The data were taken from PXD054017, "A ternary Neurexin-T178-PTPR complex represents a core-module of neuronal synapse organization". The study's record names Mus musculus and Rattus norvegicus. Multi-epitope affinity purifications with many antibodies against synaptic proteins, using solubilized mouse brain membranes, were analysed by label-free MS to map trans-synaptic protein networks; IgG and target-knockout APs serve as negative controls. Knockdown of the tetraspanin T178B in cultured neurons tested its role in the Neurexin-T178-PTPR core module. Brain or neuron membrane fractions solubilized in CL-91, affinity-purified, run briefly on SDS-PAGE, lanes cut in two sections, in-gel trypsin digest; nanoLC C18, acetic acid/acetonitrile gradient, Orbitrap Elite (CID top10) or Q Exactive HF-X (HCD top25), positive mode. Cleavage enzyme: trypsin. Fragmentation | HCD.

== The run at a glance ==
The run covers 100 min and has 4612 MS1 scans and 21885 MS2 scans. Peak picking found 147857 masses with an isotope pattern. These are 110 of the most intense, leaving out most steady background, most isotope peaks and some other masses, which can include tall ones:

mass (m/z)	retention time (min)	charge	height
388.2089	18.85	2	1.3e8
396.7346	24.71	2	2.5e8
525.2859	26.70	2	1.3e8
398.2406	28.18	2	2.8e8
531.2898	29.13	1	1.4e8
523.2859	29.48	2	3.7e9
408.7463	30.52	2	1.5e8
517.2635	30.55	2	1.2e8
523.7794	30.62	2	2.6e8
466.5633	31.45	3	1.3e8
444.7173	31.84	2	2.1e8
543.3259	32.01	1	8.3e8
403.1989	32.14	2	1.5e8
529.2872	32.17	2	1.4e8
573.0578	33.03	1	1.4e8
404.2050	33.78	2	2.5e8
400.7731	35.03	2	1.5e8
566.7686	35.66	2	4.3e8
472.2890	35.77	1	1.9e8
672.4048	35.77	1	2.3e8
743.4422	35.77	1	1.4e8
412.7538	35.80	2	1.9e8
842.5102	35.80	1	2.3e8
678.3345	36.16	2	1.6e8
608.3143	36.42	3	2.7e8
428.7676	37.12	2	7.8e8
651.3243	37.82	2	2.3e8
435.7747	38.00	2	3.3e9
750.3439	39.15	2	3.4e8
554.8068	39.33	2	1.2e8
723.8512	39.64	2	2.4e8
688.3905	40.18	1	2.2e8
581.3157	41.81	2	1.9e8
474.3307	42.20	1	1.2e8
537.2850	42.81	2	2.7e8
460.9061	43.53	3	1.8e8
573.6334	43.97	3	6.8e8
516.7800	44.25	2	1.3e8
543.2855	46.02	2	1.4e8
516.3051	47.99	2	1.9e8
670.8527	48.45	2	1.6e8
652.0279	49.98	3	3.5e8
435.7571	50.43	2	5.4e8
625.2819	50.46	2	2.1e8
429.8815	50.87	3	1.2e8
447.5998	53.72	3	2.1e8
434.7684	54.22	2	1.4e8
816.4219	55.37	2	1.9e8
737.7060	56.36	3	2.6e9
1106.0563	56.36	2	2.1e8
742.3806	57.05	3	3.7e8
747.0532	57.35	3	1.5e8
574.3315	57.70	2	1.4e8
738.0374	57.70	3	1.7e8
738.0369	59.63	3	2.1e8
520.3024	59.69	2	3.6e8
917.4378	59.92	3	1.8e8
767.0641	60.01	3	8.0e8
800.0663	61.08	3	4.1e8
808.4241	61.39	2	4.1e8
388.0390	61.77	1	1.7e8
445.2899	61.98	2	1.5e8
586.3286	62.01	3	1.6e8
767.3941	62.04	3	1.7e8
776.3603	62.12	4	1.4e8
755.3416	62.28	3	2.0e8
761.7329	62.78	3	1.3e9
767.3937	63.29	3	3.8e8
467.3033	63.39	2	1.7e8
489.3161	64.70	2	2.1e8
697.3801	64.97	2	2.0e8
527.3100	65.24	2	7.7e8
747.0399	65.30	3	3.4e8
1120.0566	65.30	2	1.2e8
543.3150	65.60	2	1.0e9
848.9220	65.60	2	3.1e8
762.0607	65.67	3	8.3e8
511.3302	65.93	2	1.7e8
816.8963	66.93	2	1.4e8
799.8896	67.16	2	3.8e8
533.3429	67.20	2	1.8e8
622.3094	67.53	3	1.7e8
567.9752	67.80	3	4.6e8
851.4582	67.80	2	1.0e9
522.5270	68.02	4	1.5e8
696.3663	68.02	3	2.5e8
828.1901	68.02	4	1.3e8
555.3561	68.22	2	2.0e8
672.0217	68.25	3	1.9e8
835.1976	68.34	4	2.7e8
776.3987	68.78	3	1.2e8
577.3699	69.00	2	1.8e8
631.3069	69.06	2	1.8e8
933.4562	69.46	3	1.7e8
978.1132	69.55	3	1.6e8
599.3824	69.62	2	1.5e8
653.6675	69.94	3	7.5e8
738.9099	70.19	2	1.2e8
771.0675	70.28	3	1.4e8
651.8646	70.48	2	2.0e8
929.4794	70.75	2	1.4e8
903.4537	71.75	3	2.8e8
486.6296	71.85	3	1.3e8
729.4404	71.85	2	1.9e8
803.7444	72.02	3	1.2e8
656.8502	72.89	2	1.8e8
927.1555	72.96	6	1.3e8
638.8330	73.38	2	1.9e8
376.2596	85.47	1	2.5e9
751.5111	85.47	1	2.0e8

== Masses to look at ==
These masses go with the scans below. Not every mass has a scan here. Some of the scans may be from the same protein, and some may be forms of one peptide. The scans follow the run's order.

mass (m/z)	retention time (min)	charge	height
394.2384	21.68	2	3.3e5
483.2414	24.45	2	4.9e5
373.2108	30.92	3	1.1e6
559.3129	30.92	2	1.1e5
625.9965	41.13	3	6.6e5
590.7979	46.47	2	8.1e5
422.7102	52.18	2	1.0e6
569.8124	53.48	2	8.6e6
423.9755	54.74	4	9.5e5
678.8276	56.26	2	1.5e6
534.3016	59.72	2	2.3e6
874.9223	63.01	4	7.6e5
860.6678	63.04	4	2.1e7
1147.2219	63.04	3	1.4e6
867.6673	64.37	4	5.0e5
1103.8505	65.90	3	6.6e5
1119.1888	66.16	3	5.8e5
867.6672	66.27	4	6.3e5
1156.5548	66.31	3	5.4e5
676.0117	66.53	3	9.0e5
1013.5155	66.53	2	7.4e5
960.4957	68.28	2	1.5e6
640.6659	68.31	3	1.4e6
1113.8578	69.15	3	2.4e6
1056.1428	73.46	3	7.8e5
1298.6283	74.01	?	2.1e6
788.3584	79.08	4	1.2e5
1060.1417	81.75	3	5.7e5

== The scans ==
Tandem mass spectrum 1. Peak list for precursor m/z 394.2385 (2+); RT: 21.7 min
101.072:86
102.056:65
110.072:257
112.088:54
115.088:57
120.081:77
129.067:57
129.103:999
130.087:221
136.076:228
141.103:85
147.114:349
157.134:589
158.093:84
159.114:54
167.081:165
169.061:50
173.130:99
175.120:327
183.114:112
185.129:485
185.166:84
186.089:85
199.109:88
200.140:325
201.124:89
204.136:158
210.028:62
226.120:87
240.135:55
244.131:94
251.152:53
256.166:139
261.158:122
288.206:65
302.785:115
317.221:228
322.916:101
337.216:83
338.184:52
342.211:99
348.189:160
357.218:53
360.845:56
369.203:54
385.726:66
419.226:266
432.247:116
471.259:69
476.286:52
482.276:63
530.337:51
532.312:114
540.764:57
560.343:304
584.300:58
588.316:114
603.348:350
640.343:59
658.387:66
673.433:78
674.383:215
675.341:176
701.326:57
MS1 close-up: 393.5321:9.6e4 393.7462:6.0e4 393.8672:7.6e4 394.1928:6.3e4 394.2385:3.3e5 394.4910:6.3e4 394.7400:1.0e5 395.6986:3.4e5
Ions assigned: 147.114 y1 +K; 261.158 y2 +N; 348.189 y3 +S; 419.226 y4 +A; 532.312 y5 +I; 603.348 y6 +A; 674.383 y7 +A; 185.129 b2 +LA; 256.166 b3 +A; 129.103 y1-H2O; 130.087 y1-NH3; 244.131 y2-NH3; 157.134 a2; 385.726 precursor-NH3^2
First choice: LAAIASNK
Estimated confidence: very high
From: Large ribosomal subunit protein uL13m (Mrpl13, F7FDQ1, Rattus norvegicus)

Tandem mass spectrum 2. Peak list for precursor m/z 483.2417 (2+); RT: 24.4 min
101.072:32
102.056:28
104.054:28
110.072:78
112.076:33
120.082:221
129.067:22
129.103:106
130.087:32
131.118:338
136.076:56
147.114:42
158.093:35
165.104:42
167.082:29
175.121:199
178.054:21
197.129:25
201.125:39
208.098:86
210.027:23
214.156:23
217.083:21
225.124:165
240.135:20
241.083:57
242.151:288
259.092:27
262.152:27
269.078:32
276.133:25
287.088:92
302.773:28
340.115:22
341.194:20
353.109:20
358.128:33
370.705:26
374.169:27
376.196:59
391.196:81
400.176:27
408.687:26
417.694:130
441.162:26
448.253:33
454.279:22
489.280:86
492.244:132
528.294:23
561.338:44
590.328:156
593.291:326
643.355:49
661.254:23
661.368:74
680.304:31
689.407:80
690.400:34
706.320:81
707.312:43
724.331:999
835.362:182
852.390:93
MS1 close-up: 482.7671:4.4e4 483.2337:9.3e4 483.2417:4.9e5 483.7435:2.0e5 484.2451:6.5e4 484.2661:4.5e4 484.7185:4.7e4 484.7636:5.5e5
Ions assigned: 175.121 y1 +R; 391.196 y3 +SE; 492.244 y4 +T; 593.291 y5 +T; 724.331 y6 +M; 852.390 y7 +Q; 242.151 b2 +LQ; 158.093 y1-NH3; 374.169 y3-NH3; 706.320 y6-H2O; 707.312 y6-NH3; 835.362 y7-NH3; 417.694 y7-H2O^2; 225.124 b2-NH3; 214.156 a2; 217.083 internal SE; 101.072 imm Q; 102.056 imm E; 104.054 imm M
First choice: LQMTTSER
Estimated confidence: very high
From: E3 ubiquitin-protein ligase MARCHF1 (Marchf1, Q6NZQ8, Mus musculus)

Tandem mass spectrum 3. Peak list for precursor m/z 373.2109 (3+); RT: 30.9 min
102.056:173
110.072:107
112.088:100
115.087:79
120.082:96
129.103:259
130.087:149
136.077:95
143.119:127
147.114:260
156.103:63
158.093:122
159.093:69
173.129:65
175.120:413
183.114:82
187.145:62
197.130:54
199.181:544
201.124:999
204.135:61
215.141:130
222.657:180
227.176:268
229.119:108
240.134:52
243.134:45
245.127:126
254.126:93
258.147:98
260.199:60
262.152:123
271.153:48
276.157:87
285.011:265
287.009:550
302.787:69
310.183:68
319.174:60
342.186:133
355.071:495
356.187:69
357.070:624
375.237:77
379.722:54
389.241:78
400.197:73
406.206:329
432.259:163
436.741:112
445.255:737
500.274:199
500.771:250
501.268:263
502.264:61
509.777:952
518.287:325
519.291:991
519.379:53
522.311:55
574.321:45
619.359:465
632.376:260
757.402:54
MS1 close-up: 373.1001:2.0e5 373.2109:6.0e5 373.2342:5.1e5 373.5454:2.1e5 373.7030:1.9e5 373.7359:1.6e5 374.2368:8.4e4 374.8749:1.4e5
Ions assigned: 175.120 y1 +R; 262.152 y2 +S; 375.237 y3 +L; 522.311 y4 +F; 619.359 y5 +P; 310.183 y5^2; 445.255 y7^2 +NR; 509.777 y8^2 +E; 229.119 b2 +VE; 158.093 y1-NH3; 245.127 y2-NH3; 379.722 y6-NH3^2; 436.741 y7-NH3^2; 500.771 y8-H2O^2; 501.268 y8-NH3^2; 201.124 a2; 400.197 internal ENR; 102.056 imm E; 112.088 imm R-NH3; 120.082 imm F
First choice: VENRPFLSR
Estimated confidence: very high
From: Neurotrimin (Ntm, Q62718, Rattus norvegicus)
Probably mixed in: ILLSSGR [z=2] - 227.176 b2; 319.174 y3; 406.206 y4; 519.291 y5; 632.376 y6

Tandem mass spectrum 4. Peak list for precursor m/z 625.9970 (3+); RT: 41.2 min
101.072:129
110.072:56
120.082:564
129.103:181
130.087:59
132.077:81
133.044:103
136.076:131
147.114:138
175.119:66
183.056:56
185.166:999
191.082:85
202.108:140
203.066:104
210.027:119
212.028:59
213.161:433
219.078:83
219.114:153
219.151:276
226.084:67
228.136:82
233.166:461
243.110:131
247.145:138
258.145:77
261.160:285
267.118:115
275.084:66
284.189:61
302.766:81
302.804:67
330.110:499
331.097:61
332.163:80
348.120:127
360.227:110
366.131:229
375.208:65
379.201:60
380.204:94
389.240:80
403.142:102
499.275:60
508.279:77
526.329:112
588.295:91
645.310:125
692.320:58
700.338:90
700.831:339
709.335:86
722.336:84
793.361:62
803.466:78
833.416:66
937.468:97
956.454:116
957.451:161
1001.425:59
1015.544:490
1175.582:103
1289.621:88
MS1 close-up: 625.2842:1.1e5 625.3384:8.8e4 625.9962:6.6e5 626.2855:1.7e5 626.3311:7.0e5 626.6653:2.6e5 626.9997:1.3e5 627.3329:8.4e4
Ions assigned: 147.114 y1 +K; 389.240 y3 +LE; 803.466 y7; 1015.544 y9 +PD; 508.279 y9^2; 1175.582 y10 +C[+57.0215]; 588.295 y10^2; 1289.621 y11 +N; 645.310 y11^2; 709.335 y12^2 +Q; 213.161 b2 +VI; 360.227 b3 +F; 129.103 y1-H2O; 130.087 y1-NH3; 258.145 y2-H2O; 499.275 y9-H2O^2; 700.338 y12-H2O^2; 700.831 y12-NH3^2; 185.166 a2; 219.151 internal FV-CO; 228.136 internal VQ; 233.166 internal IF-CO; 243.110 internal QN; 247.145 internal FV; 261.160 internal IF; 275.084 internal NC[+57.0215]; 403.142 internal QNC[+57.0215]; 101.072 imm Q; 120.082 imm F; 133.044 imm C(cam)
First choice: VIFVQNC[+57.0215]PDTANKLEK
Estimated confidence: very high
From: E3 ubiquitin-protein ligase MARCHF1 (Marchf1, Q6NZQ8, Mus musculus)

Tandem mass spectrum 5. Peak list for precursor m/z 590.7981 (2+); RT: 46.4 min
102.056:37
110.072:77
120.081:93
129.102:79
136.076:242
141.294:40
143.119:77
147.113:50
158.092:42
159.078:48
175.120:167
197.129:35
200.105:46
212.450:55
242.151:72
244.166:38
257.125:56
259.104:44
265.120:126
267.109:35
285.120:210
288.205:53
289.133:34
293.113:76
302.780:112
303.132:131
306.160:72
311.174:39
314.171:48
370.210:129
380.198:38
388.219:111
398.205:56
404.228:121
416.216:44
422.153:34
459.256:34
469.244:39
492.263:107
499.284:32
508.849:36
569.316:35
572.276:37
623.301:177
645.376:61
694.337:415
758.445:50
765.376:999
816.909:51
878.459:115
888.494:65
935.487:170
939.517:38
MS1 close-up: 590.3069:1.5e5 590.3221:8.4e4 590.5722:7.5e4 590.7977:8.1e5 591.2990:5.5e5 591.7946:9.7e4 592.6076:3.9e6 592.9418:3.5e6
Ions assigned: 175.120 y1 +R; 306.160 y2 +M; 492.263 y4 +SV; 623.301 y5 +M; 694.337 y6 +A; 765.376 y7 +A; 878.459 y8 +I; 935.487 y9 +G; 303.132 b4; 416.216 b5 +I; 158.092 y1-NH3; 289.133 y2-NH3; 285.120 b4-H2O; 398.205 b5-H2O; 469.244 b6-H2O; 388.219 a5; 159.078 internal GT; 242.151 internal GIA
First choice: SGTGIAAMSVMR
Estimated confidence: very high
From: V-type proton ATPase 16 kDa proteolipid subunit c (Atp6v0c, P63082, Mus musculus)

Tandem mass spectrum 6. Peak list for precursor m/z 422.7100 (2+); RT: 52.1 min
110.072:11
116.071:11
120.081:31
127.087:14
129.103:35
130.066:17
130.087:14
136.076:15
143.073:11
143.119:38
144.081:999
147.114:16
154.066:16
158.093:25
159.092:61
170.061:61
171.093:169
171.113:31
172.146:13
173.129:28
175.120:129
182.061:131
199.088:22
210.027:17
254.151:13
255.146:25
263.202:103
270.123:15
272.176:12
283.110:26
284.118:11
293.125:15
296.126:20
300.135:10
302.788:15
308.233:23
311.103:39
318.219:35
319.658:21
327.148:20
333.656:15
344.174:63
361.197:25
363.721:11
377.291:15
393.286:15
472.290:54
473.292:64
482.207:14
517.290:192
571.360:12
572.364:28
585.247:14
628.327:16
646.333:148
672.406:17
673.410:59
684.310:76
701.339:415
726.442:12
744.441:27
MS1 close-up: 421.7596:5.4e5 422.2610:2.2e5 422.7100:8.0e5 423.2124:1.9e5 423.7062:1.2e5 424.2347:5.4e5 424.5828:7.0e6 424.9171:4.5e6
Ions assigned: none
First choice: no confident match

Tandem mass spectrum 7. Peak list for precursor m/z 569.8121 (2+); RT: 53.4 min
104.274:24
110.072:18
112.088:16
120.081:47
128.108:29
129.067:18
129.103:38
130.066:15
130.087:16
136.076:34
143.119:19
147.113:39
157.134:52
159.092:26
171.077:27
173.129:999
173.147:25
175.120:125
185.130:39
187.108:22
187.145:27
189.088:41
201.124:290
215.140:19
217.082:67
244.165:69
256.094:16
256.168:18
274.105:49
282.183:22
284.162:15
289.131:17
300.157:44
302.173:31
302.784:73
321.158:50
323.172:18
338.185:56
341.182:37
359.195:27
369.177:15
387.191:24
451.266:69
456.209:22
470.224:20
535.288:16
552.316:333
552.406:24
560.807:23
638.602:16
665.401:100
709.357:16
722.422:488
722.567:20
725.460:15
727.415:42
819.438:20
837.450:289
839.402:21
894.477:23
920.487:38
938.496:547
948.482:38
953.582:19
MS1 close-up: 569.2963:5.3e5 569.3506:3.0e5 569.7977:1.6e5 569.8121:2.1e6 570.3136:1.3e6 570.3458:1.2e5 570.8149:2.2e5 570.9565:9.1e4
Ions assigned: 175.120 y1 +R; 338.185 y2 +Y; 451.266 y3 +L; 552.316 y4 +T; 665.401 y5 +I; 722.422 y6 +G; 837.450 y7 +D; 938.496 y8 +T; 201.124 b2 +SL; 302.173 b3 +T; 321.158 y2-NH3; 535.288 y4-NH3; 819.438 y7-H2O; 920.487 y8-H2O; 284.162 b3-H2O; 456.209 b5-H2O; 173.129 a2; 560.807 precursor-H2O^2; 187.145 internal LT-CO; 189.088 internal TD-CO; 215.140 internal LT; 217.082 internal TD; 256.094 internal TDG-H2O; 274.105 internal TDG; 387.191 internal LTDG; 112.088 imm R-NH3; 136.076 imm Y
First choice: SLTDGITLYR
Estimated confidence: very high
From: V-type proton ATPase 16 kDa proteolipid subunit c (Atp6v0c, P63082, Mus musculus)

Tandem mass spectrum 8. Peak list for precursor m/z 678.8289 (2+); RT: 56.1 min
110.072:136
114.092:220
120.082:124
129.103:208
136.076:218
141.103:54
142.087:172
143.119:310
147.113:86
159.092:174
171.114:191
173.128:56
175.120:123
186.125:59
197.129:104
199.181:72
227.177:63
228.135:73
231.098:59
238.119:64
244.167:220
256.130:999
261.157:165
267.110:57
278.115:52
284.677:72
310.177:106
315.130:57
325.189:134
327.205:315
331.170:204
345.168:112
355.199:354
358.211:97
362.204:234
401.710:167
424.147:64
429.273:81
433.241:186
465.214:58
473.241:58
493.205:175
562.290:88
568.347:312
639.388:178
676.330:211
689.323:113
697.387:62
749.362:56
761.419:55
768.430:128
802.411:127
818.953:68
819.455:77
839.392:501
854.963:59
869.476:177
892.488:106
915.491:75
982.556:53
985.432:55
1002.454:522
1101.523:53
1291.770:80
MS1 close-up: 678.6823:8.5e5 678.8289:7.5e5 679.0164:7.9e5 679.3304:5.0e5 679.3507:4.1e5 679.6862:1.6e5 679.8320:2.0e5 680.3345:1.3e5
Ions assigned: 147.113 y1 +K; 261.157 y3 +GG; 362.204 y4 +T; 433.241 y5 +A; 562.290 y6 +E; 676.330 y7 +N; 839.392 y8 +Y; 1002.454 y9 +Y; 1101.523 y10 +V; 142.087 b1 +[+27.9949]-I; 256.130 b2 +N; 355.199 b3 +V; 129.103 y1-H2O; 186.125 y2-H2O; 985.432 y9-NH3; 238.119 b2-H2O; 114.092 a1; 228.135 a2; 327.205 a3; 278.115 internal YN; 315.130 internal NEA; 136.076 imm Y
First choice: [+27.9949]-INVYYNEATGGK
Estimated confidence: high
From: Tubulin beta-4B chain (Tubb4b, P68372, Mus musculus)

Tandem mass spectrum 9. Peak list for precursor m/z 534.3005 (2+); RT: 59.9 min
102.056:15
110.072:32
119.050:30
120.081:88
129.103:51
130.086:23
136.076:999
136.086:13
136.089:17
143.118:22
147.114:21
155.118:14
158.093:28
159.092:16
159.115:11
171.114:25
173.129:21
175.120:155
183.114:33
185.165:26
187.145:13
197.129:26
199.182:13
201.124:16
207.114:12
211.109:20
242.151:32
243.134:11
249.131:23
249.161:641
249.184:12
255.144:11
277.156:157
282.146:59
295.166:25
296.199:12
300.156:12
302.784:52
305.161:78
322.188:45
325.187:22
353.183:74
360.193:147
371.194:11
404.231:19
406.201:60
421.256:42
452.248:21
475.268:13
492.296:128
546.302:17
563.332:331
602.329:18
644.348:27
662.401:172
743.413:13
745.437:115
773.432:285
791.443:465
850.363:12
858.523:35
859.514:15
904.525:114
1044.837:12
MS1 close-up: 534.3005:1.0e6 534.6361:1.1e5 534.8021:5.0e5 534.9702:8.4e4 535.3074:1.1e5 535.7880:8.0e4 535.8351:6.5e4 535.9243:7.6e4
Ions assigned: 175.120 y1 +R; 322.188 y2 +F; 421.256 y3 +V; 492.296 y4 +A; 563.332 y5 +A; 662.401 y6 +V; 791.443 y7 +T[+27.9949]; 904.525 y8 +L; 277.156 b2 +YL; 406.201 b3 +T[+27.9949]; 158.093 y1-NH3; 305.161 y2-NH3; 404.231 y3-NH3; 475.268 y4-NH3; 546.302 y5-NH3; 773.432 y7-H2O; 249.161 a2; 143.118 internal VA-CO; 171.114 internal VA; 242.151 internal VAA; 243.134 internal LT[+27.9949]; 282.146 internal T[+27.9949]VA-H2O; 300.156 internal T[+27.9949]VA; 371.194 internal T[+27.9949]VAA; 120.081 imm F; 136.076 imm Y
First choice: YLT[+27.9949]VAAVFR
Estimated confidence: high
From: Tubulin beta-4B chain (Tubb4b, P68372, Mus musculus) (or a close relative)

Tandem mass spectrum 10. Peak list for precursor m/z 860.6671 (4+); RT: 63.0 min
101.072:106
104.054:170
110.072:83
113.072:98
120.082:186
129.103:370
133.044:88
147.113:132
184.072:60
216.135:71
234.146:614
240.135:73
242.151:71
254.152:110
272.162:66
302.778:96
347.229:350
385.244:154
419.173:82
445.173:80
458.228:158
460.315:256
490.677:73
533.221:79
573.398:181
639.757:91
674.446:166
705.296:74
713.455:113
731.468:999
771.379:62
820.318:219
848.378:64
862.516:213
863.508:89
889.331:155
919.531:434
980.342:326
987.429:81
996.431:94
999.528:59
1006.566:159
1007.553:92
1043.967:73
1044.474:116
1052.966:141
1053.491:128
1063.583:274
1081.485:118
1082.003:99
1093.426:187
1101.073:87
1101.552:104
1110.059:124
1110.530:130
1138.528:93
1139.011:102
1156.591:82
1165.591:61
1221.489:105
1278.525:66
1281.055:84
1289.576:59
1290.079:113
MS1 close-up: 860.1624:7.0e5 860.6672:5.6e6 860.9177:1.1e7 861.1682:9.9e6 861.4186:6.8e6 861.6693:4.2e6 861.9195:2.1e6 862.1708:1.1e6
Ions assigned: 147.113 y1 +K; 234.146 y2 +S; 347.229 y3 +I; 460.315 y4 +L; 573.398 y5 +L; 674.446 y6 +T; 731.468 y7 +G; 862.516 y8 +M; 919.531 y9 +G; 1006.566 y10 +S; 1063.583 y11 +G; 458.228 b4; 705.296 b6 +SC[+57.0215]; 820.318 b7 +D; 980.342 b8 +C[+57.0215]; 490.677 b8^2; 1093.426 b9 +L; 1221.489 b10 +Q; 1278.525 b11 +G; 639.757 b11^2; 996.431 b17^2; 1052.966 b18^2 +L; 1081.485 b19^2 +G; 1138.528 b21^2 +GG; 1289.576 b25^2; 129.103 y1-H2O; 216.135 y2-H2O; 713.455 y7-H2O; 999.528 y21-NH3^2; 1101.073 y23-H2O^2; 1101.552 y23-NH3^2; 1165.591 y24-NH3^2; 240.135 b2-H2O; 987.429 b17-H2O^2; 1043.967 b18-H2O^2; 1044.474 b18-NH3^2; 1281.055 b25-NH3^2; 242.151 internal LQ; 254.152 internal GTL-H2O; 272.162 internal GTL; 385.244 internal GTLL; 101.072 imm Q; 104.054 imm M; 110.072 imm H; 120.082 imm F; 133.044 imm C(cam); 1290.079 b25^2 iso1
First choice: KEAESC[+57.0215]DC[+57.0215]LQGFQLTHSLGGGTGSGMGTLLISK
Estimated confidence: very high
From: Tubulin beta-4B chain (Tubb4b, P68372, Mus musculus) (or a close relative)

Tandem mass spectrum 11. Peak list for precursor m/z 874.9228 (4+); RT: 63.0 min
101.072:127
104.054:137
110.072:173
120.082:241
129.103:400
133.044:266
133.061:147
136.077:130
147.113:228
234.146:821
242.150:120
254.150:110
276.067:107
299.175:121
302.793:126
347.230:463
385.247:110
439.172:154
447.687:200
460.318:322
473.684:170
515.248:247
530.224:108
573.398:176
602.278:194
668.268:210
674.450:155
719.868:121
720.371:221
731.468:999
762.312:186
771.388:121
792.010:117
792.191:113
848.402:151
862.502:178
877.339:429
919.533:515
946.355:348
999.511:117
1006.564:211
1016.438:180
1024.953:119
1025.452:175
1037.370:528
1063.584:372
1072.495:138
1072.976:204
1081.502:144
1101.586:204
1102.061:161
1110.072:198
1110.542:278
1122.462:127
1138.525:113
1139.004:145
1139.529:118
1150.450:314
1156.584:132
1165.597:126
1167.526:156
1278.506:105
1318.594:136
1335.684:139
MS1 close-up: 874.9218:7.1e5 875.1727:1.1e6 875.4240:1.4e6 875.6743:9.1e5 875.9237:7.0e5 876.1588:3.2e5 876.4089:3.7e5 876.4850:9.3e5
Ions assigned: 147.113 y1 +K; 234.146 y2 +S; 347.230 y3 +I; 460.318 y4 +L; 573.398 y5 +L; 674.450 y6 +T; 731.468 y7 +G; 862.502 y8 +M; 919.533 y9 +G; 1006.564 y10 +S; 1063.584 y11 +G; 1335.684 y15; 1110.072 y23^2; 515.248 b4; 602.278 b5 +S; 762.312 b6 +C[+57.0215]; 877.339 b7 +D; 439.172 b7^2; 1037.370 b8 +C[+57.0215]; 1150.450 b9 +L; 1278.506 b10 +Q; 668.268 b11^2 +G; 1024.953 b17^2; 129.103 y1-H2O; 1165.597 y24-NH3^2; 1016.438 b17-NH3^2; 1072.495 b18-H2O^2; 1072.976 b18-NH3^2; 1122.462 a9; 242.150 internal LQ; 276.067 internal C[+57.0215]D; 299.175 internal LQG; 385.247 internal GTLL; 101.072 imm Q; 104.054 imm M; 110.072 imm H; 120.082 imm F; 133.044 imm C(cam); 1025.452 b17^2 iso1
First choice: KE[+57.0215]AESC[+57.0215]DC[+57.0215]LQGFQLTHSLGGGTGSGMGTLLISK
Estimated confidence: very low
Not ruled out: KEAE[+57.0215]SC[+57.0215]DC[+57.0215]LQGFQLTHSLGGGTGSGMGTLLISK (very low); [+57.0215]-KEAESC[+57.0215]DC[+57.0215]LQGFQLTHSLGGGTGSGMGTLLISK (very low); K[+57.0215]EAESC[+57.0215]DC[+57.0215]LQGFQLTHSLGGGTGSGMGTLLISK (very low)
Too few site-determining ions to place the modification firmly.
From: Tubulin beta-4B chain (Tubb4b, P68372, Mus musculus) (or a close relative), if the peptide is right

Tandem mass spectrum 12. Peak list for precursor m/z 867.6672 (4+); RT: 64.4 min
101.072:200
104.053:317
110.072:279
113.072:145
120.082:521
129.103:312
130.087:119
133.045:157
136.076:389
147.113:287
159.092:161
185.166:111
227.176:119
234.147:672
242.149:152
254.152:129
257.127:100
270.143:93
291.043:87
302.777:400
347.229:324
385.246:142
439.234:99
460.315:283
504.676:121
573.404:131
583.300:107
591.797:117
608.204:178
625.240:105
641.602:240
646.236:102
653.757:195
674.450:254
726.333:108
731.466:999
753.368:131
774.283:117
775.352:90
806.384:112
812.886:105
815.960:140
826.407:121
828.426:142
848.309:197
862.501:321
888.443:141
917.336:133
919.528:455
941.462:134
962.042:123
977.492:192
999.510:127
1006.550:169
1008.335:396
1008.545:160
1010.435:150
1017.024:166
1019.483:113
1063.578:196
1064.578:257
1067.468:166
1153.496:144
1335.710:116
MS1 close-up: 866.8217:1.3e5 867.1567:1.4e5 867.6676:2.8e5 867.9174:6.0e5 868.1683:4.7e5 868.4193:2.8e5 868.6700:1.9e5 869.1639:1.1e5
Compared with scan 10, the neutral mass is about 28.00 Da heavier. The peaks in common include that scan's y4, y5, y6, y7, y8, y9, y10 and y11. Shifted by that mass, divided by the ion's charge: that scan's b7 to 848.309, b8 to 1008.335, b8^2 to 504.676, b11^2 to 653.757, b17^2 to 1010.435.
Ions assigned: 147.113 y1 +K; 234.147 y2 +S; 347.229 y3 +I; 460.315 y4 +L; 573.404 y5 +L; 674.450 y6 +T; 731.466 y7 +G; 862.501 y8 +M; 919.528 y9 +G; 1006.550 y10 +S; 1063.578 y11 +G; 1335.710 y15; 848.309 b7; 1008.335 b8 +C[+57.0215]; 504.676 b8^2; 625.240 b10^2 +LQ; 653.757 b11^2 +G; 1010.435 b17^2; 130.087 y1-NH3; 828.426 y18-NH3^2; 999.510 y21-NH3^2; 129.103 a1; 227.176 internal LL; 242.149 internal LQ; 385.246 internal GTLL; 101.072 imm Q; 104.053 imm M; 110.072 imm H; 120.082 imm F; 133.045 imm C(cam); 1064.578 y11 iso1
First choice: [+27.9949]-KEAESC[+57.0215]DC[+57.0215]LQGFQLTHSLGGGTGSGMGTLLISK
Estimated confidence: moderate
Not ruled out: KEAES[+27.9949]C[+57.0215]DC[+57.0215]LQGFQLTHSLGGGTGSGMGTLLISK (very low)
Too few site-determining ions to place the modification firmly.
From: Tubulin beta-4B chain (Tubb4b, P68372, Mus musculus) (or a close relative)

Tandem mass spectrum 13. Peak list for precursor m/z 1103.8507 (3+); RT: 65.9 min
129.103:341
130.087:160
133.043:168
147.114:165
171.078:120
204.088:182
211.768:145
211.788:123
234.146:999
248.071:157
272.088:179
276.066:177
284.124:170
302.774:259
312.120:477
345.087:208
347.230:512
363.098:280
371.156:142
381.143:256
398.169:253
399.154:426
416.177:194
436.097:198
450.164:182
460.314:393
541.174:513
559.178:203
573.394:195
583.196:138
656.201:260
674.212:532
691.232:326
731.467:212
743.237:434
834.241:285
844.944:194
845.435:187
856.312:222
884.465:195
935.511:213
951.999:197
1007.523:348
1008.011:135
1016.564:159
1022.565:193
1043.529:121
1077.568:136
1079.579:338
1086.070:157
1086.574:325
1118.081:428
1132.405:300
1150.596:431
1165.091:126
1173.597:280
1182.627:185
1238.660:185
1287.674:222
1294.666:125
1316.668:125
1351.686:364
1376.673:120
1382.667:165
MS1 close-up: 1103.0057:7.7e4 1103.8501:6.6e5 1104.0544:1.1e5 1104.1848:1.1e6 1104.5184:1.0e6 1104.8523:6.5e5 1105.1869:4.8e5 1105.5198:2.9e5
Against scan 10, this peptide measures about 130.11 Da lighter. Shared peaks include that scan's y1, y2, y3, y4, y5 and y7.
Ions assigned: 147.114 y1 +K; 234.146 y2 +S; 347.230 y3 +I; 460.314 y4 +L; 573.394 y5 +L; 731.467 y7 +GT; 935.511 y9 +GM[+15.9949]; 1022.565 y10 +S; 1079.579 y11 +G; 1294.666 y14 +GGT; 1351.686 y15 +G; 844.944 y18^2 +HSL; 951.999 y20^2 +LT; 1118.081 y23^2 +GFQ; 1238.660 y25^2 +LQ; 312.120 b3 +[-18.0106]-EAE; 399.154 b4 +S; 559.178 b5 +C[+57.0215]; 674.212 b6 +D; 834.241 b7 +C[+57.0215]; 1132.405 b10 +LQG; 129.103 y1-H2O; 130.087 y1-NH3; 1007.523 y21-NH3^2; 1173.597 y24-NH3^2; 381.143 b4-H2O; 541.174 b5-H2O; 656.201 b6-H2O; 284.124 a3; 371.156 a4; 248.071 internal SC[+57.0215]; 276.066 internal C[+57.0215]D; 345.087 internal SC[+57.0215]D-H2O; 363.098 internal SC[+57.0215]D; 436.097 internal C[+57.0215]DC[+57.0215]; 133.043 imm C(cam)
First choice: [-18.0106]-EAESC[+57.0215]DC[+57.0215]LQGFQLTHSLGGGTGSGM[+15.9949]GTLLISK
Estimated confidence: moderate
From: Tubulin beta-4B chain (Tubb4b, P68372, Mus musculus) (or a close relative), if the peptide is right

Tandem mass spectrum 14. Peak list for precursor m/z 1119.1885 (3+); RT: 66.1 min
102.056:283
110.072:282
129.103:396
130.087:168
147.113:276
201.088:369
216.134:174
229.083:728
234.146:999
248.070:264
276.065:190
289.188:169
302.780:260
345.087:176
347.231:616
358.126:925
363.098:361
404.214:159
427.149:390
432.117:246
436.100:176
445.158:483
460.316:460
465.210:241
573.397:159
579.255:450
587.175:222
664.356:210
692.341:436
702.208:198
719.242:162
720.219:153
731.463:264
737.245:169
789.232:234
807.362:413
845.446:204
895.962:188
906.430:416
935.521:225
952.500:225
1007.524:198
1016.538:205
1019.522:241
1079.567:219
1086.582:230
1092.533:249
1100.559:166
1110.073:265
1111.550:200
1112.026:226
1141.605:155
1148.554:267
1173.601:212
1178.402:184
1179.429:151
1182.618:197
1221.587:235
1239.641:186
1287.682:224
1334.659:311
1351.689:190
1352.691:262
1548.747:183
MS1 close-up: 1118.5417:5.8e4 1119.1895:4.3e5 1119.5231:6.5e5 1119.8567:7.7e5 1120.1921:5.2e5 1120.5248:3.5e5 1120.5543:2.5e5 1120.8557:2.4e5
Ions assigned: 147.113 y1 +K; 234.146 y2 +S; 347.231 y3 +I; 460.316 y4 +L; 573.397 y5 +L; 731.463 y7 +GT; 935.521 y9 +GM[+15.9949]; 1079.567 y11 +GS; 1351.689 y15; 229.083 b2 +[+27.9949]-EA; 358.126 b3 +E; 445.158 b4 +S; 720.219 b6 +C[+57.0215]D; 1178.402 b10; 129.103 y1-H2O; 130.087 y1-NH3; 216.134 y2-H2O; 1334.659 y15-NH3; 1007.524 y21-NH3^2; 1173.601 y24-NH3^2; 427.149 b4-H2O; 587.175 b5-H2O; 702.208 b6-H2O; 201.088 a2; 248.070 internal SC[+57.0215]; 276.065 internal C[+57.0215]D; 345.087 internal SC[+57.0215]D-H2O; 363.098 internal SC[+57.0215]D; 102.056 imm E; 110.072 imm H; 1352.691 y15 iso1
First choice: [+27.9949]-EAESC[+57.0215]DC[+57.0215]LQGFQLTHSLGGGTGSGM[+15.9949]GTLLISK
Estimated confidence: low
From: Tubulin beta-4B chain (Tubb4b, P68372, Mus musculus) (or a close relative), if the peptide is right

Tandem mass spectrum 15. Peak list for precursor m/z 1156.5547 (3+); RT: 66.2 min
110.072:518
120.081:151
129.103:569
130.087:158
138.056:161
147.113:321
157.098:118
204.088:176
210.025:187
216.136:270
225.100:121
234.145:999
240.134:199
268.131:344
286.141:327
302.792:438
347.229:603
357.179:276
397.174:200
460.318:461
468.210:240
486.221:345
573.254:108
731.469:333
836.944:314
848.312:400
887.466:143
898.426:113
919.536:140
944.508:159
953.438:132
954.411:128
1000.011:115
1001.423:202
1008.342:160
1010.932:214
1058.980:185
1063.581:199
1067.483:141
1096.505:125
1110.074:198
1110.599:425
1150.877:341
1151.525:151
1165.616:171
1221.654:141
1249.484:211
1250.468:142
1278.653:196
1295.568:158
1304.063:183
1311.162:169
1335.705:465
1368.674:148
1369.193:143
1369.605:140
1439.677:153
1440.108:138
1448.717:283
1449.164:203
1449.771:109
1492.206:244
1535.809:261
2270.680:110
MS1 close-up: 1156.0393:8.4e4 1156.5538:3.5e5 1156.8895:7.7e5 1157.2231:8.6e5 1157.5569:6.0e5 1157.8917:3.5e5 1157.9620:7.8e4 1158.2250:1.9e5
Against scan 10, this peptide measures about 28.00 Da heavier. Recurring here: scan 10's y1, y2, y3, y4, y7, y9 and y11. Shifted by that mass: scan 10's b4 to 486.221, b7 to 848.312, b8 to 1008.342, b10 to 1249.484.
Ions assigned: 147.113 y1 +K; 234.145 y2 +S; 347.229 y3 +I; 460.318 y4 +L; 731.469 y7 +GTL; 919.536 y9 +GM; 1063.581 y11 +GS; 1221.654 y13 +GT; 1335.705 y15 +GG; 1535.809 y17 +SL; 836.944 y18^2 +H; 887.466 y19^2 +T; 1110.074 y23^2; 157.098 b1 +[+27.9949]-K; 286.141 b2 +E; 357.179 b3 +A; 486.221 b4 +E; 573.254 b5 +S; 848.312 b7 +C[+57.0215]D; 1008.342 b8 +C[+57.0215]; 1249.484 b10 +LQ; 130.087 y1-NH3; 216.136 y2-H2O; 1439.677 y28-NH3^2; 268.131 b2-H2O; 468.210 b4-H2O; 1001.423 b17-H2O^2; 129.103 a1; 1150.877 precursor-NH3^3; 225.100 internal HS; 110.072 imm H; 120.081 imm F
First choice: [+27.9949]-KEAESC[+57.0215]DC[+57.0215]LQGFQLTHSLGGGTGSGMGTLLISK
Estimated confidence: high
Not ruled out: K[+27.9949]EAESC[+57.0215]DC[+57.0215]LQGFQLTHSLGGGTGSGMGTLLISK (very low)
Too few site-determining ions to place the modification firmly.
From: Tubulin beta-4B chain (Tubb4b, P68372, Mus musculus) (or a close relative)

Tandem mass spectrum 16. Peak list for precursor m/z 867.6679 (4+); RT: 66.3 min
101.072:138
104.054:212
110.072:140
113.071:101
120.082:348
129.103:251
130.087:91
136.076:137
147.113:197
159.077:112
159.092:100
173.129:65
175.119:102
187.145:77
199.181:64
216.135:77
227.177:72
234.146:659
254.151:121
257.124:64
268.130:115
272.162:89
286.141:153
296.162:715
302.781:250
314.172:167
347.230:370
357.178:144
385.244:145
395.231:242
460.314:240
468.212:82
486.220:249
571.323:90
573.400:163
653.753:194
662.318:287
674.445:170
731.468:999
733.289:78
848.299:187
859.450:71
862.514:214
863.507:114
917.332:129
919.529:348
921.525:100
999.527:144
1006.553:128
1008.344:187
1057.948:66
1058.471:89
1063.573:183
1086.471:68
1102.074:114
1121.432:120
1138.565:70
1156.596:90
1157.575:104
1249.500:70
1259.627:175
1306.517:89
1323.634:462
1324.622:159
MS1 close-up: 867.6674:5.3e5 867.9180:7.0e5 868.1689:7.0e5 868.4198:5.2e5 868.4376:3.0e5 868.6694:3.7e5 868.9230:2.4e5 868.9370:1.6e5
The same neutral mass as scan 15, at another charge and at about the same time. Shared peaks include that scan's b10, y1, y2, y3, y4, y7, y9 and y11.
Ions assigned: 147.113 y1 +K; 234.146 y2 +S; 347.230 y3 +I; 460.314 y4 +L; 573.400 y5 +L; 674.445 y6 +T; 731.468 y7 +G; 862.514 y8 +M; 919.529 y9 +G; 1006.553 y10 +S; 1063.573 y11 +G; 286.141 b2 +[+27.9949]-KE; 357.178 b3 +A; 486.220 b4 +E; 733.289 b6 +SC[+57.0215]; 848.299 b7 +D; 1008.344 b8 +C[+57.0215]; 1121.432 b9 +L; 1249.500 b10 +Q; 1306.517 b11 +G; 653.753 b11^2; 130.087 y1-NH3; 216.135 y2-H2O; 999.527 y21-NH3^2; 268.130 b2-H2O; 468.212 b4-H2O; 1058.471 b18-NH3^2; 1086.471 b19-H2O^2; 129.103 a1; 159.077 internal GT; 199.181 internal LL-CO; 227.177 internal LL; 254.151 internal GTL-H2O; 272.162 internal GTL; 385.244 internal GTLL; 101.072 imm Q; 104.054 imm M; 110.072 imm H; 120.082 imm F
First choice: [+27.9949]-KEAESC[+57.0215]DC[+57.0215]LQGFQLTHSLGGGTGSGMGTLLISK
Estimated confidence: high
From: Tubulin beta-4B chain (Tubb4b, P68372, Mus musculus) (or a close relative)

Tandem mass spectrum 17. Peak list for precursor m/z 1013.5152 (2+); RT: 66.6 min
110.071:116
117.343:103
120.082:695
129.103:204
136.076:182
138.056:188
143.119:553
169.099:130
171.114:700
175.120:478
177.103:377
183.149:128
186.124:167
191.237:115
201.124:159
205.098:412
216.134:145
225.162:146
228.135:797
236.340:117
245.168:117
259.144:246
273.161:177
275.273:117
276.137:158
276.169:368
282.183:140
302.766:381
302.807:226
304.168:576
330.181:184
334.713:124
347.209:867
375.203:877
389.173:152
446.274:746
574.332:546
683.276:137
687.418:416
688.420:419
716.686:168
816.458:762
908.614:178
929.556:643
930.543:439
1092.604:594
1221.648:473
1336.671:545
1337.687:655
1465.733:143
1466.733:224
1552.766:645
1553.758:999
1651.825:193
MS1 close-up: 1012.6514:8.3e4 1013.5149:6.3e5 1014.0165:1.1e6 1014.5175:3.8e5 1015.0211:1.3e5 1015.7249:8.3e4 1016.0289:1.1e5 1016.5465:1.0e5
Ions assigned: 175.120 y1 +R; 276.169 y2 +T; 446.274 y4 +GI; 574.332 y5 +Q; 687.418 y6 +I; 816.458 y7 +E; 929.556 y8 +L; 1092.604 y9 +Y; 1221.648 y10 +E; 1336.671 y11 +D; 1465.733 y12 +E; 1552.766 y13 +S; 1651.825 y14 +V; 171.114 b2 +AV; 228.135 b3 +G; 375.203 b4 +F; 259.144 y2-NH3; 143.119 a2; 347.209 a4; 177.103 internal GF-CO; 205.098 internal GF; 304.168 internal VGF; 120.082 imm F; 136.076 imm Y; 1466.733 y12 iso1; 1553.758 y13 iso1
First choice: AVGFVSEDEYLEIQGITR
Estimated confidence: very high
From: Neurotrimin (Ntm, Q62718, Rattus norvegicus)

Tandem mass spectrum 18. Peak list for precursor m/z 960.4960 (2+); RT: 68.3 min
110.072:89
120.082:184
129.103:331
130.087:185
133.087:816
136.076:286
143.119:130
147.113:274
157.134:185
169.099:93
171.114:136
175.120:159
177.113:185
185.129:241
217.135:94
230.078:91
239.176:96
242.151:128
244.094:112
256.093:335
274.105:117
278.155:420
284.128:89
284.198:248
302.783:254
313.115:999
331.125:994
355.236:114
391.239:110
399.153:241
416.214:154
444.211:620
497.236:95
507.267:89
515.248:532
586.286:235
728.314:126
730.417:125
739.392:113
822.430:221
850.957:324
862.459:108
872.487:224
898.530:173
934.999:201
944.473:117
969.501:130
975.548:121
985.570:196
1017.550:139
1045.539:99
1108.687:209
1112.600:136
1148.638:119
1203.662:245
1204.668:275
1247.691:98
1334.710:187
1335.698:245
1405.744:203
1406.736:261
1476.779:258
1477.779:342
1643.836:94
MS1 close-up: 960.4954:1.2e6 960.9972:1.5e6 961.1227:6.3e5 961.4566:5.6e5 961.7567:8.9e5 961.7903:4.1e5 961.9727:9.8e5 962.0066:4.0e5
Ions assigned: 147.113 y1 +K; 278.155 y2 +M; 391.239 y3 +I; 730.417 y6 +PEL; 1203.662 y10; 1334.710 y11 +M; 1405.744 y12 +A; 1476.779 y13 +A; 274.105 b3 +[+27.9949]-SGT; 331.125 b4 +G; 444.211 b5 +I; 515.248 b6 +A; 586.286 b7 +A; 129.103 y1-H2O; 130.087 y1-NH3; 256.093 b3-H2O; 313.115 b4-H2O; 497.236 b6-H2O; 416.214 a5; 143.119 internal GI-CO; 157.134 internal IA-CO; 171.114 internal GI; 185.129 internal IA; 242.151 internal GIA; 1204.668 y10 iso1; 1406.736 y12 iso1; 1477.779 y13 iso1
First choice: [+27.9949]-SGTGIAAMSVMRPELIMK
Estimated confidence: high
From: V-type proton ATPase 16 kDa proteolipid subunit c (Atp6v0c, P63082, Mus musculus)

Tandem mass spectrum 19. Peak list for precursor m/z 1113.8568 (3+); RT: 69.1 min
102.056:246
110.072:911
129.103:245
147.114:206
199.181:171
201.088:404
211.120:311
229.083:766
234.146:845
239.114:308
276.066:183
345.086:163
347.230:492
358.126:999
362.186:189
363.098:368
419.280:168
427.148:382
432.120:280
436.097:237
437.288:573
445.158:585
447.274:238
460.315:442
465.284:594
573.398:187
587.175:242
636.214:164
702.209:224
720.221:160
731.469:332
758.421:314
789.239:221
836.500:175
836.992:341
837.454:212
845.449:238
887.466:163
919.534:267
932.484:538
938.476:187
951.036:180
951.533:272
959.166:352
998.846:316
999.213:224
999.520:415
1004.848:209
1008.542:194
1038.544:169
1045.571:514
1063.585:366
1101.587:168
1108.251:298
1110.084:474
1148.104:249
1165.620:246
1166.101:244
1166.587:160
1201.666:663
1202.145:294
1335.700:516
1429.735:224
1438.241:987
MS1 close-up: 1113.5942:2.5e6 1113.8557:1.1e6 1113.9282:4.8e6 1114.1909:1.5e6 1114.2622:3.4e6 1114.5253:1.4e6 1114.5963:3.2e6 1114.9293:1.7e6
Ions assigned: 147.114 y1 +K; 234.146 y2 +S; 347.230 y3 +I; 460.315 y4 +L; 573.398 y5 +L; 731.469 y7 +GT; 919.534 y9 +GM; 1063.585 y11 +GS; 1335.700 y15; 887.466 y19^2; 1110.084 y23^2; 229.083 b2 +[+27.9949]-EA; 358.126 b3 +E; 445.158 b4 +S; 720.221 b6 +C[+57.0215]D; 129.103 y1-H2O; 1045.571 y11-H2O; 999.520 y21-NH3^2; 427.148 b4-H2O; 587.175 b5-H2O; 702.209 b6-H2O; 201.088 a2; 211.120 internal TH-CO; 239.114 internal TH; 276.066 internal C[+57.0215]D; 345.086 internal SC[+57.0215]D-H2O; 363.098 internal SC[+57.0215]D; 436.097 internal C[+57.0215]DC[+57.0215]; 102.056 imm E; 110.072 imm H
First choice: [+27.9949]-EAESC[+57.0215]DC[+57.0215]LQGFQLTHSLGGGTGSGMGTLLISK
Estimated confidence: low
From: Tubulin beta-4B chain (Tubb4b, P68372, Mus musculus) (or a close relative), if the peptide is right

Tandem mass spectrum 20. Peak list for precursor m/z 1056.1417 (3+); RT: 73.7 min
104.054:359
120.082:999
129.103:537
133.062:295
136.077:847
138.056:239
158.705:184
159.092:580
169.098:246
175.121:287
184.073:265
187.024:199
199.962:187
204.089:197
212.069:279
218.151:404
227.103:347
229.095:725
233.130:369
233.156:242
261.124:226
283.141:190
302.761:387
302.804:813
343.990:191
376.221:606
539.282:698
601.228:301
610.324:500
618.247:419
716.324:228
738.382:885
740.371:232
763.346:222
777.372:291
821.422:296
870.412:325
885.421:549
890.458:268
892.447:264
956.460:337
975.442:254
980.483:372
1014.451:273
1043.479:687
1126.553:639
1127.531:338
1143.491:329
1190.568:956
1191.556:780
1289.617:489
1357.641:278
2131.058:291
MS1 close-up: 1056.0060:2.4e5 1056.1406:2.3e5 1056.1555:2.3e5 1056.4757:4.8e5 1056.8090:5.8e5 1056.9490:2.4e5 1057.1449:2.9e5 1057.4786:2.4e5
Ions assigned: 218.151 y2 +AK; 376.221 y4 +GT; 539.282 y5 +Y; 610.324 y6 +A; 738.382 y8 +GA; 885.421 y9 +M[+15.9949]; 956.460 y10 +A; 1043.479 y11 +S; 1190.568 y12 +F; 1289.617 y13 +V; 229.095 b2 +NN; 618.247 b5 +PEY; 1143.491 b10; 129.103 y1-H2O; 821.422 y9-CH4SO; 1126.553 y12-CH4SO; 212.069 b2-NH3; 601.228 b5-NH3; 227.103 internal PE; 104.054 imm M; 120.082 imm F; 136.077 imm Y
First choice: NNPEYSSFFGVMGASSAMVFSAM[+15.9949]GAAYGTAK
Estimated confidence: high
From: V-type proton ATPase 16 kDa proteolipid subunit c (Atp6v0c, P63082, Mus musculus)

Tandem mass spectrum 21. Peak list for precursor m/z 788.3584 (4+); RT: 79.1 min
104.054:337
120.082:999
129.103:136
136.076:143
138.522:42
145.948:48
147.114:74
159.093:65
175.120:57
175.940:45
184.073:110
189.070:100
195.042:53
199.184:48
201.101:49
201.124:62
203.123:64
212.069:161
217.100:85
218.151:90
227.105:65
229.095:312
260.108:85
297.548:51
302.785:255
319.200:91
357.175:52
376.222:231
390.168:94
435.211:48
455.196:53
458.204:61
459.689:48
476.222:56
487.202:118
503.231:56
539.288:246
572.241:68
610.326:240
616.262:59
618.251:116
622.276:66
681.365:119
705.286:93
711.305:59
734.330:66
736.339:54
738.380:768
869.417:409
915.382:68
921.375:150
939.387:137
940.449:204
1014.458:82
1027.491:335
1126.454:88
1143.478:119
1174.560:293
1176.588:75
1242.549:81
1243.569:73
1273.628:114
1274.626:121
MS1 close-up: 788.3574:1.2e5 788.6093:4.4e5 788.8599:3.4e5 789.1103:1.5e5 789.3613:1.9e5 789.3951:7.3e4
Compared with scan 20, the neutral mass is about 16.00 Da lighter. Recurring here: scan 20's b2, b5, b10, y2, y4, y5, y6 and y8. Moved by the same mass: that scan's y9 to 869.417, y10 to 940.449, y11 to 1027.491, y12 to 1174.560, y13 to 1273.628.
Ions assigned: 147.114 y1 +K; 218.151 y2 +A; 319.200 y3 +T; 376.222 y4 +G; 539.288 y5 +Y; 610.326 y6 +A; 681.365 y7 +A; 738.380 y8 +G; 869.417 y9 +M; 435.211 y9^2; 940.449 y10 +A; 1027.491 y11 +S; 1174.560 y12 +F; 1273.628 y13 +V; 229.095 b2 +NN; 455.196 b4 +PE; 618.251 b5 +Y; 705.286 b6 +S; 939.387 b8 +SF; 1143.478 b10 +FG; 1242.549 b11 +V; 129.103 y1-H2O; 201.124 y2-NH3; 212.069 b2-NH3; 921.375 b8-H2O; 1126.454 b10-NH3; 201.101 a2; 189.070 internal MG; 227.105 internal PE; 260.108 internal MGA; 390.168 internal PEY; 711.305 internal PEYSSF; 104.054 imm M; 120.082 imm F; 136.076 imm Y; 1274.626 y13 iso1
First choice: NNPEYSSFFGVMGASSAMVFSAMGAAYGTAK
Estimated confidence: very high
From: V-type proton ATPase 16 kDa proteolipid subunit c (Atp6v0c, P63082, Mus musculus)

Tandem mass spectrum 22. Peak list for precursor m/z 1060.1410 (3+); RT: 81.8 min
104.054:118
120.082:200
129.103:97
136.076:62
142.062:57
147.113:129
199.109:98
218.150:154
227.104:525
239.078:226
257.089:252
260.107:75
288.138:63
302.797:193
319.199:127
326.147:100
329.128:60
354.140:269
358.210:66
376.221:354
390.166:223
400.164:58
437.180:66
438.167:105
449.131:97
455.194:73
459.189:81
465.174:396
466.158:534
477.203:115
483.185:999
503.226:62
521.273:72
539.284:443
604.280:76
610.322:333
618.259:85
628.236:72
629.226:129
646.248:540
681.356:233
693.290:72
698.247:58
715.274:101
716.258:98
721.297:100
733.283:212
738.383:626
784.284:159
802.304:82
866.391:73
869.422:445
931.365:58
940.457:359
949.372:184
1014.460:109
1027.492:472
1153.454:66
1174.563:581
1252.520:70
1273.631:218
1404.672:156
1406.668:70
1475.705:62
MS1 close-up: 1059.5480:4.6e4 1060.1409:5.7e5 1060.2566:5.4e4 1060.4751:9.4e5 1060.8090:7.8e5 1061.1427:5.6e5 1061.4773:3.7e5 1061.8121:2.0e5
Relative to scan 21, the neutral mass is about 28.00 Da heavier. Recurring here: that scan's y6, y7, y8, y9, y10, y11, y12 and y13. Shifted by that mass: scan 21's b2 to 257.089, b4 to 483.185, b5 to 646.248, b6 to 733.283.
Ions assigned: 147.113 y1 +K; 218.150 y2 +A; 319.199 y3 +T; 376.221 y4 +G; 539.284 y5 +Y; 610.322 y6 +A; 681.356 y7 +A; 738.383 y8 +G; 869.422 y9 +M; 940.457 y10 +A; 1027.492 y11 +S; 1174.563 y12 +F; 1273.631 y13 +V; 1404.672 y14 +M; 1475.705 y15 +A; 257.089 b2 +[+27.9949]-NN; 354.140 b3 +P; 483.185 b4 +E; 646.248 b5 +Y; 733.283 b6 +S; 129.103 y1-H2O; 358.210 y4-H2O; 521.273 y5-H2O; 239.078 b2-H2O; 465.174 b4-H2O; 466.158 b4-NH3; 628.236 b5-H2O; 629.226 b5-NH3; 715.274 b6-H2O; 716.258 b6-NH3; 802.304 b7-H2O; 949.372 b8-H2O; 1153.454 b10-H2O; 1252.520 b11-H2O; 326.147 a3; 199.109 internal PE-CO; 227.104 internal PE; 260.107 internal MGA; 288.138 internal GVM; 390.166 internal PEY; 477.203 internal PEYS; 104.054 imm M; 120.082 imm F; 136.076 imm Y
First choice: [+27.9949]-NNPEYSSFFGVMGASSAMVFSAMGAAYGTAK
Estimated confidence: high
From: V-type proton ATPase 16 kDa proteolipid subunit c (Atp6v0c, P63082, Mus musculus)

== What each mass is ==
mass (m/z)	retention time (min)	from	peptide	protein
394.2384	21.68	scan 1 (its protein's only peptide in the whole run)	LAAIASNK	Mrpl13 (rests on one peptide)
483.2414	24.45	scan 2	LQMTTSER	Marchf1
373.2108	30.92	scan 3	VENRPFLSR	Ntm
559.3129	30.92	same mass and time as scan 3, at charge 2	VENRPFLSR	Ntm
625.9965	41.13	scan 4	VIFVQNC[+57.0215]PDTANKLEK	Marchf1
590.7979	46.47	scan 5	SGTGIAAMSVMR	Atp6v0c
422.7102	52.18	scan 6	unknown	-
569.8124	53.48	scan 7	SLTDGITLYR	Atp6v0c
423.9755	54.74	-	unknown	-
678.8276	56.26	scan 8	[+27.9949]-INVYYNEATGGK	Tubb4b
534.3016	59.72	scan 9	YLT[+27.9949]VAAVFR	Tubb4b (or a close relative)
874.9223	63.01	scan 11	KE[+57.0215]AESC[+57.0215]DC[+57.0215]LQGFQLTHSLGGGTGSGMGTLLISK (only a guess)	Tubb4b (or a close relative), if the peptide is right
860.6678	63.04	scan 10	KEAESC[+57.0215]DC[+57.0215]LQGFQLTHSLGGGTGSGMGTLLISK	Tubb4b (or a close relative)
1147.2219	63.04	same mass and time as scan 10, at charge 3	KEAESC[+57.0215]DC[+57.0215]LQGFQLTHSLGGGTGSGMGTLLISK	Tubb4b (or a close relative)
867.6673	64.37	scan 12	[+27.9949]-KEAESC[+57.0215]DC[+57.0215]LQGFQLTHSLGGGTGSGMGTLLISK (site uncertain)	Tubb4b (or a close relative)
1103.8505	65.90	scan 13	[-18.0106]-EAESC[+57.0215]DC[+57.0215]LQGFQLTHSLGGGTGSGM[+15.9949]GTLLISK (uncertain)	Tubb4b (or a close relative), if the peptide is right
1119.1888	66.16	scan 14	[+27.9949]-EAESC[+57.0215]DC[+57.0215]LQGFQLTHSLGGGTGSGM[+15.9949]GTLLISK (only a guess)	Tubb4b (or a close relative), if the peptide is right
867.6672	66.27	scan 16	[+27.9949]-KEAESC[+57.0215]DC[+57.0215]LQGFQLTHSLGGGTGSGMGTLLISK	Tubb4b (or a close relative)
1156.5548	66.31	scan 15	[+27.9949]-KEAESC[+57.0215]DC[+57.0215]LQGFQLTHSLGGGTGSGMGTLLISK (site uncertain)	Tubb4b (or a close relative)
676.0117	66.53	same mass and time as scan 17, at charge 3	AVGFVSEDEYLEIQGITR	Ntm
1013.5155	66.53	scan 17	AVGFVSEDEYLEIQGITR	Ntm
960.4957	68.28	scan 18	[+27.9949]-SGTGIAAMSVMRPELIMK	Atp6v0c
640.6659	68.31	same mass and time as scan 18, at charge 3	[+27.9949]-SGTGIAAMSVMRPELIMK	Atp6v0c
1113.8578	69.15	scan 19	[+27.9949]-EAESC[+57.0215]DC[+57.0215]LQGFQLTHSLGGGTGSGMGTLLISK (only a guess)	Tubb4b (or a close relative), if the peptide is right
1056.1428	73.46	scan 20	NNPEYSSFFGVMGASSAMVFSAM[+15.9949]GAAYGTAK	Atp6v0c
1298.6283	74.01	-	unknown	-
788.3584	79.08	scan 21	NNPEYSSFFGVMGASSAMVFSAMGAAYGTAK	Atp6v0c
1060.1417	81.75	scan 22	[+27.9949]-NNPEYSSFFGVMGASSAMVFSAMGAAYGTAK	Atp6v0c

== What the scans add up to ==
- Scans 2 and 4: 2 peptides of E3 ubiquitin-protein ligase MARCHF1 (Marchf1, Q6NZQ8, Mus musculus). These scans cover residues 145-152 and 235-250 of its 289 residues.
- Scans 3 and 17: 2 peptides of Neurotrimin (Ntm, Q62718, Rattus norvegicus). These scans cover residues 176-193 and 271-279 of its 344 residues.
- Scans 5, 7, 18, 20, 21 and 22: 4 peptides of V-type proton ATPase 16 kDa proteolipid subunit c (Atp6v0c, P63082, Mus musculus). These scans cover residues 6-54 and 79-88 of its 155 residues.
- Scans 8, 9, 10, 12, 15 and 16: 3 peptides of Tubulin beta-4B chain (Tubb4b, P68372, Mus musculus). These scans cover residues 47-58, 122-154 and 310-318 of its 445 residues. 2 of the peptides could also come from a close relative. Scans 11, 13, 14 and 19 may belong here too.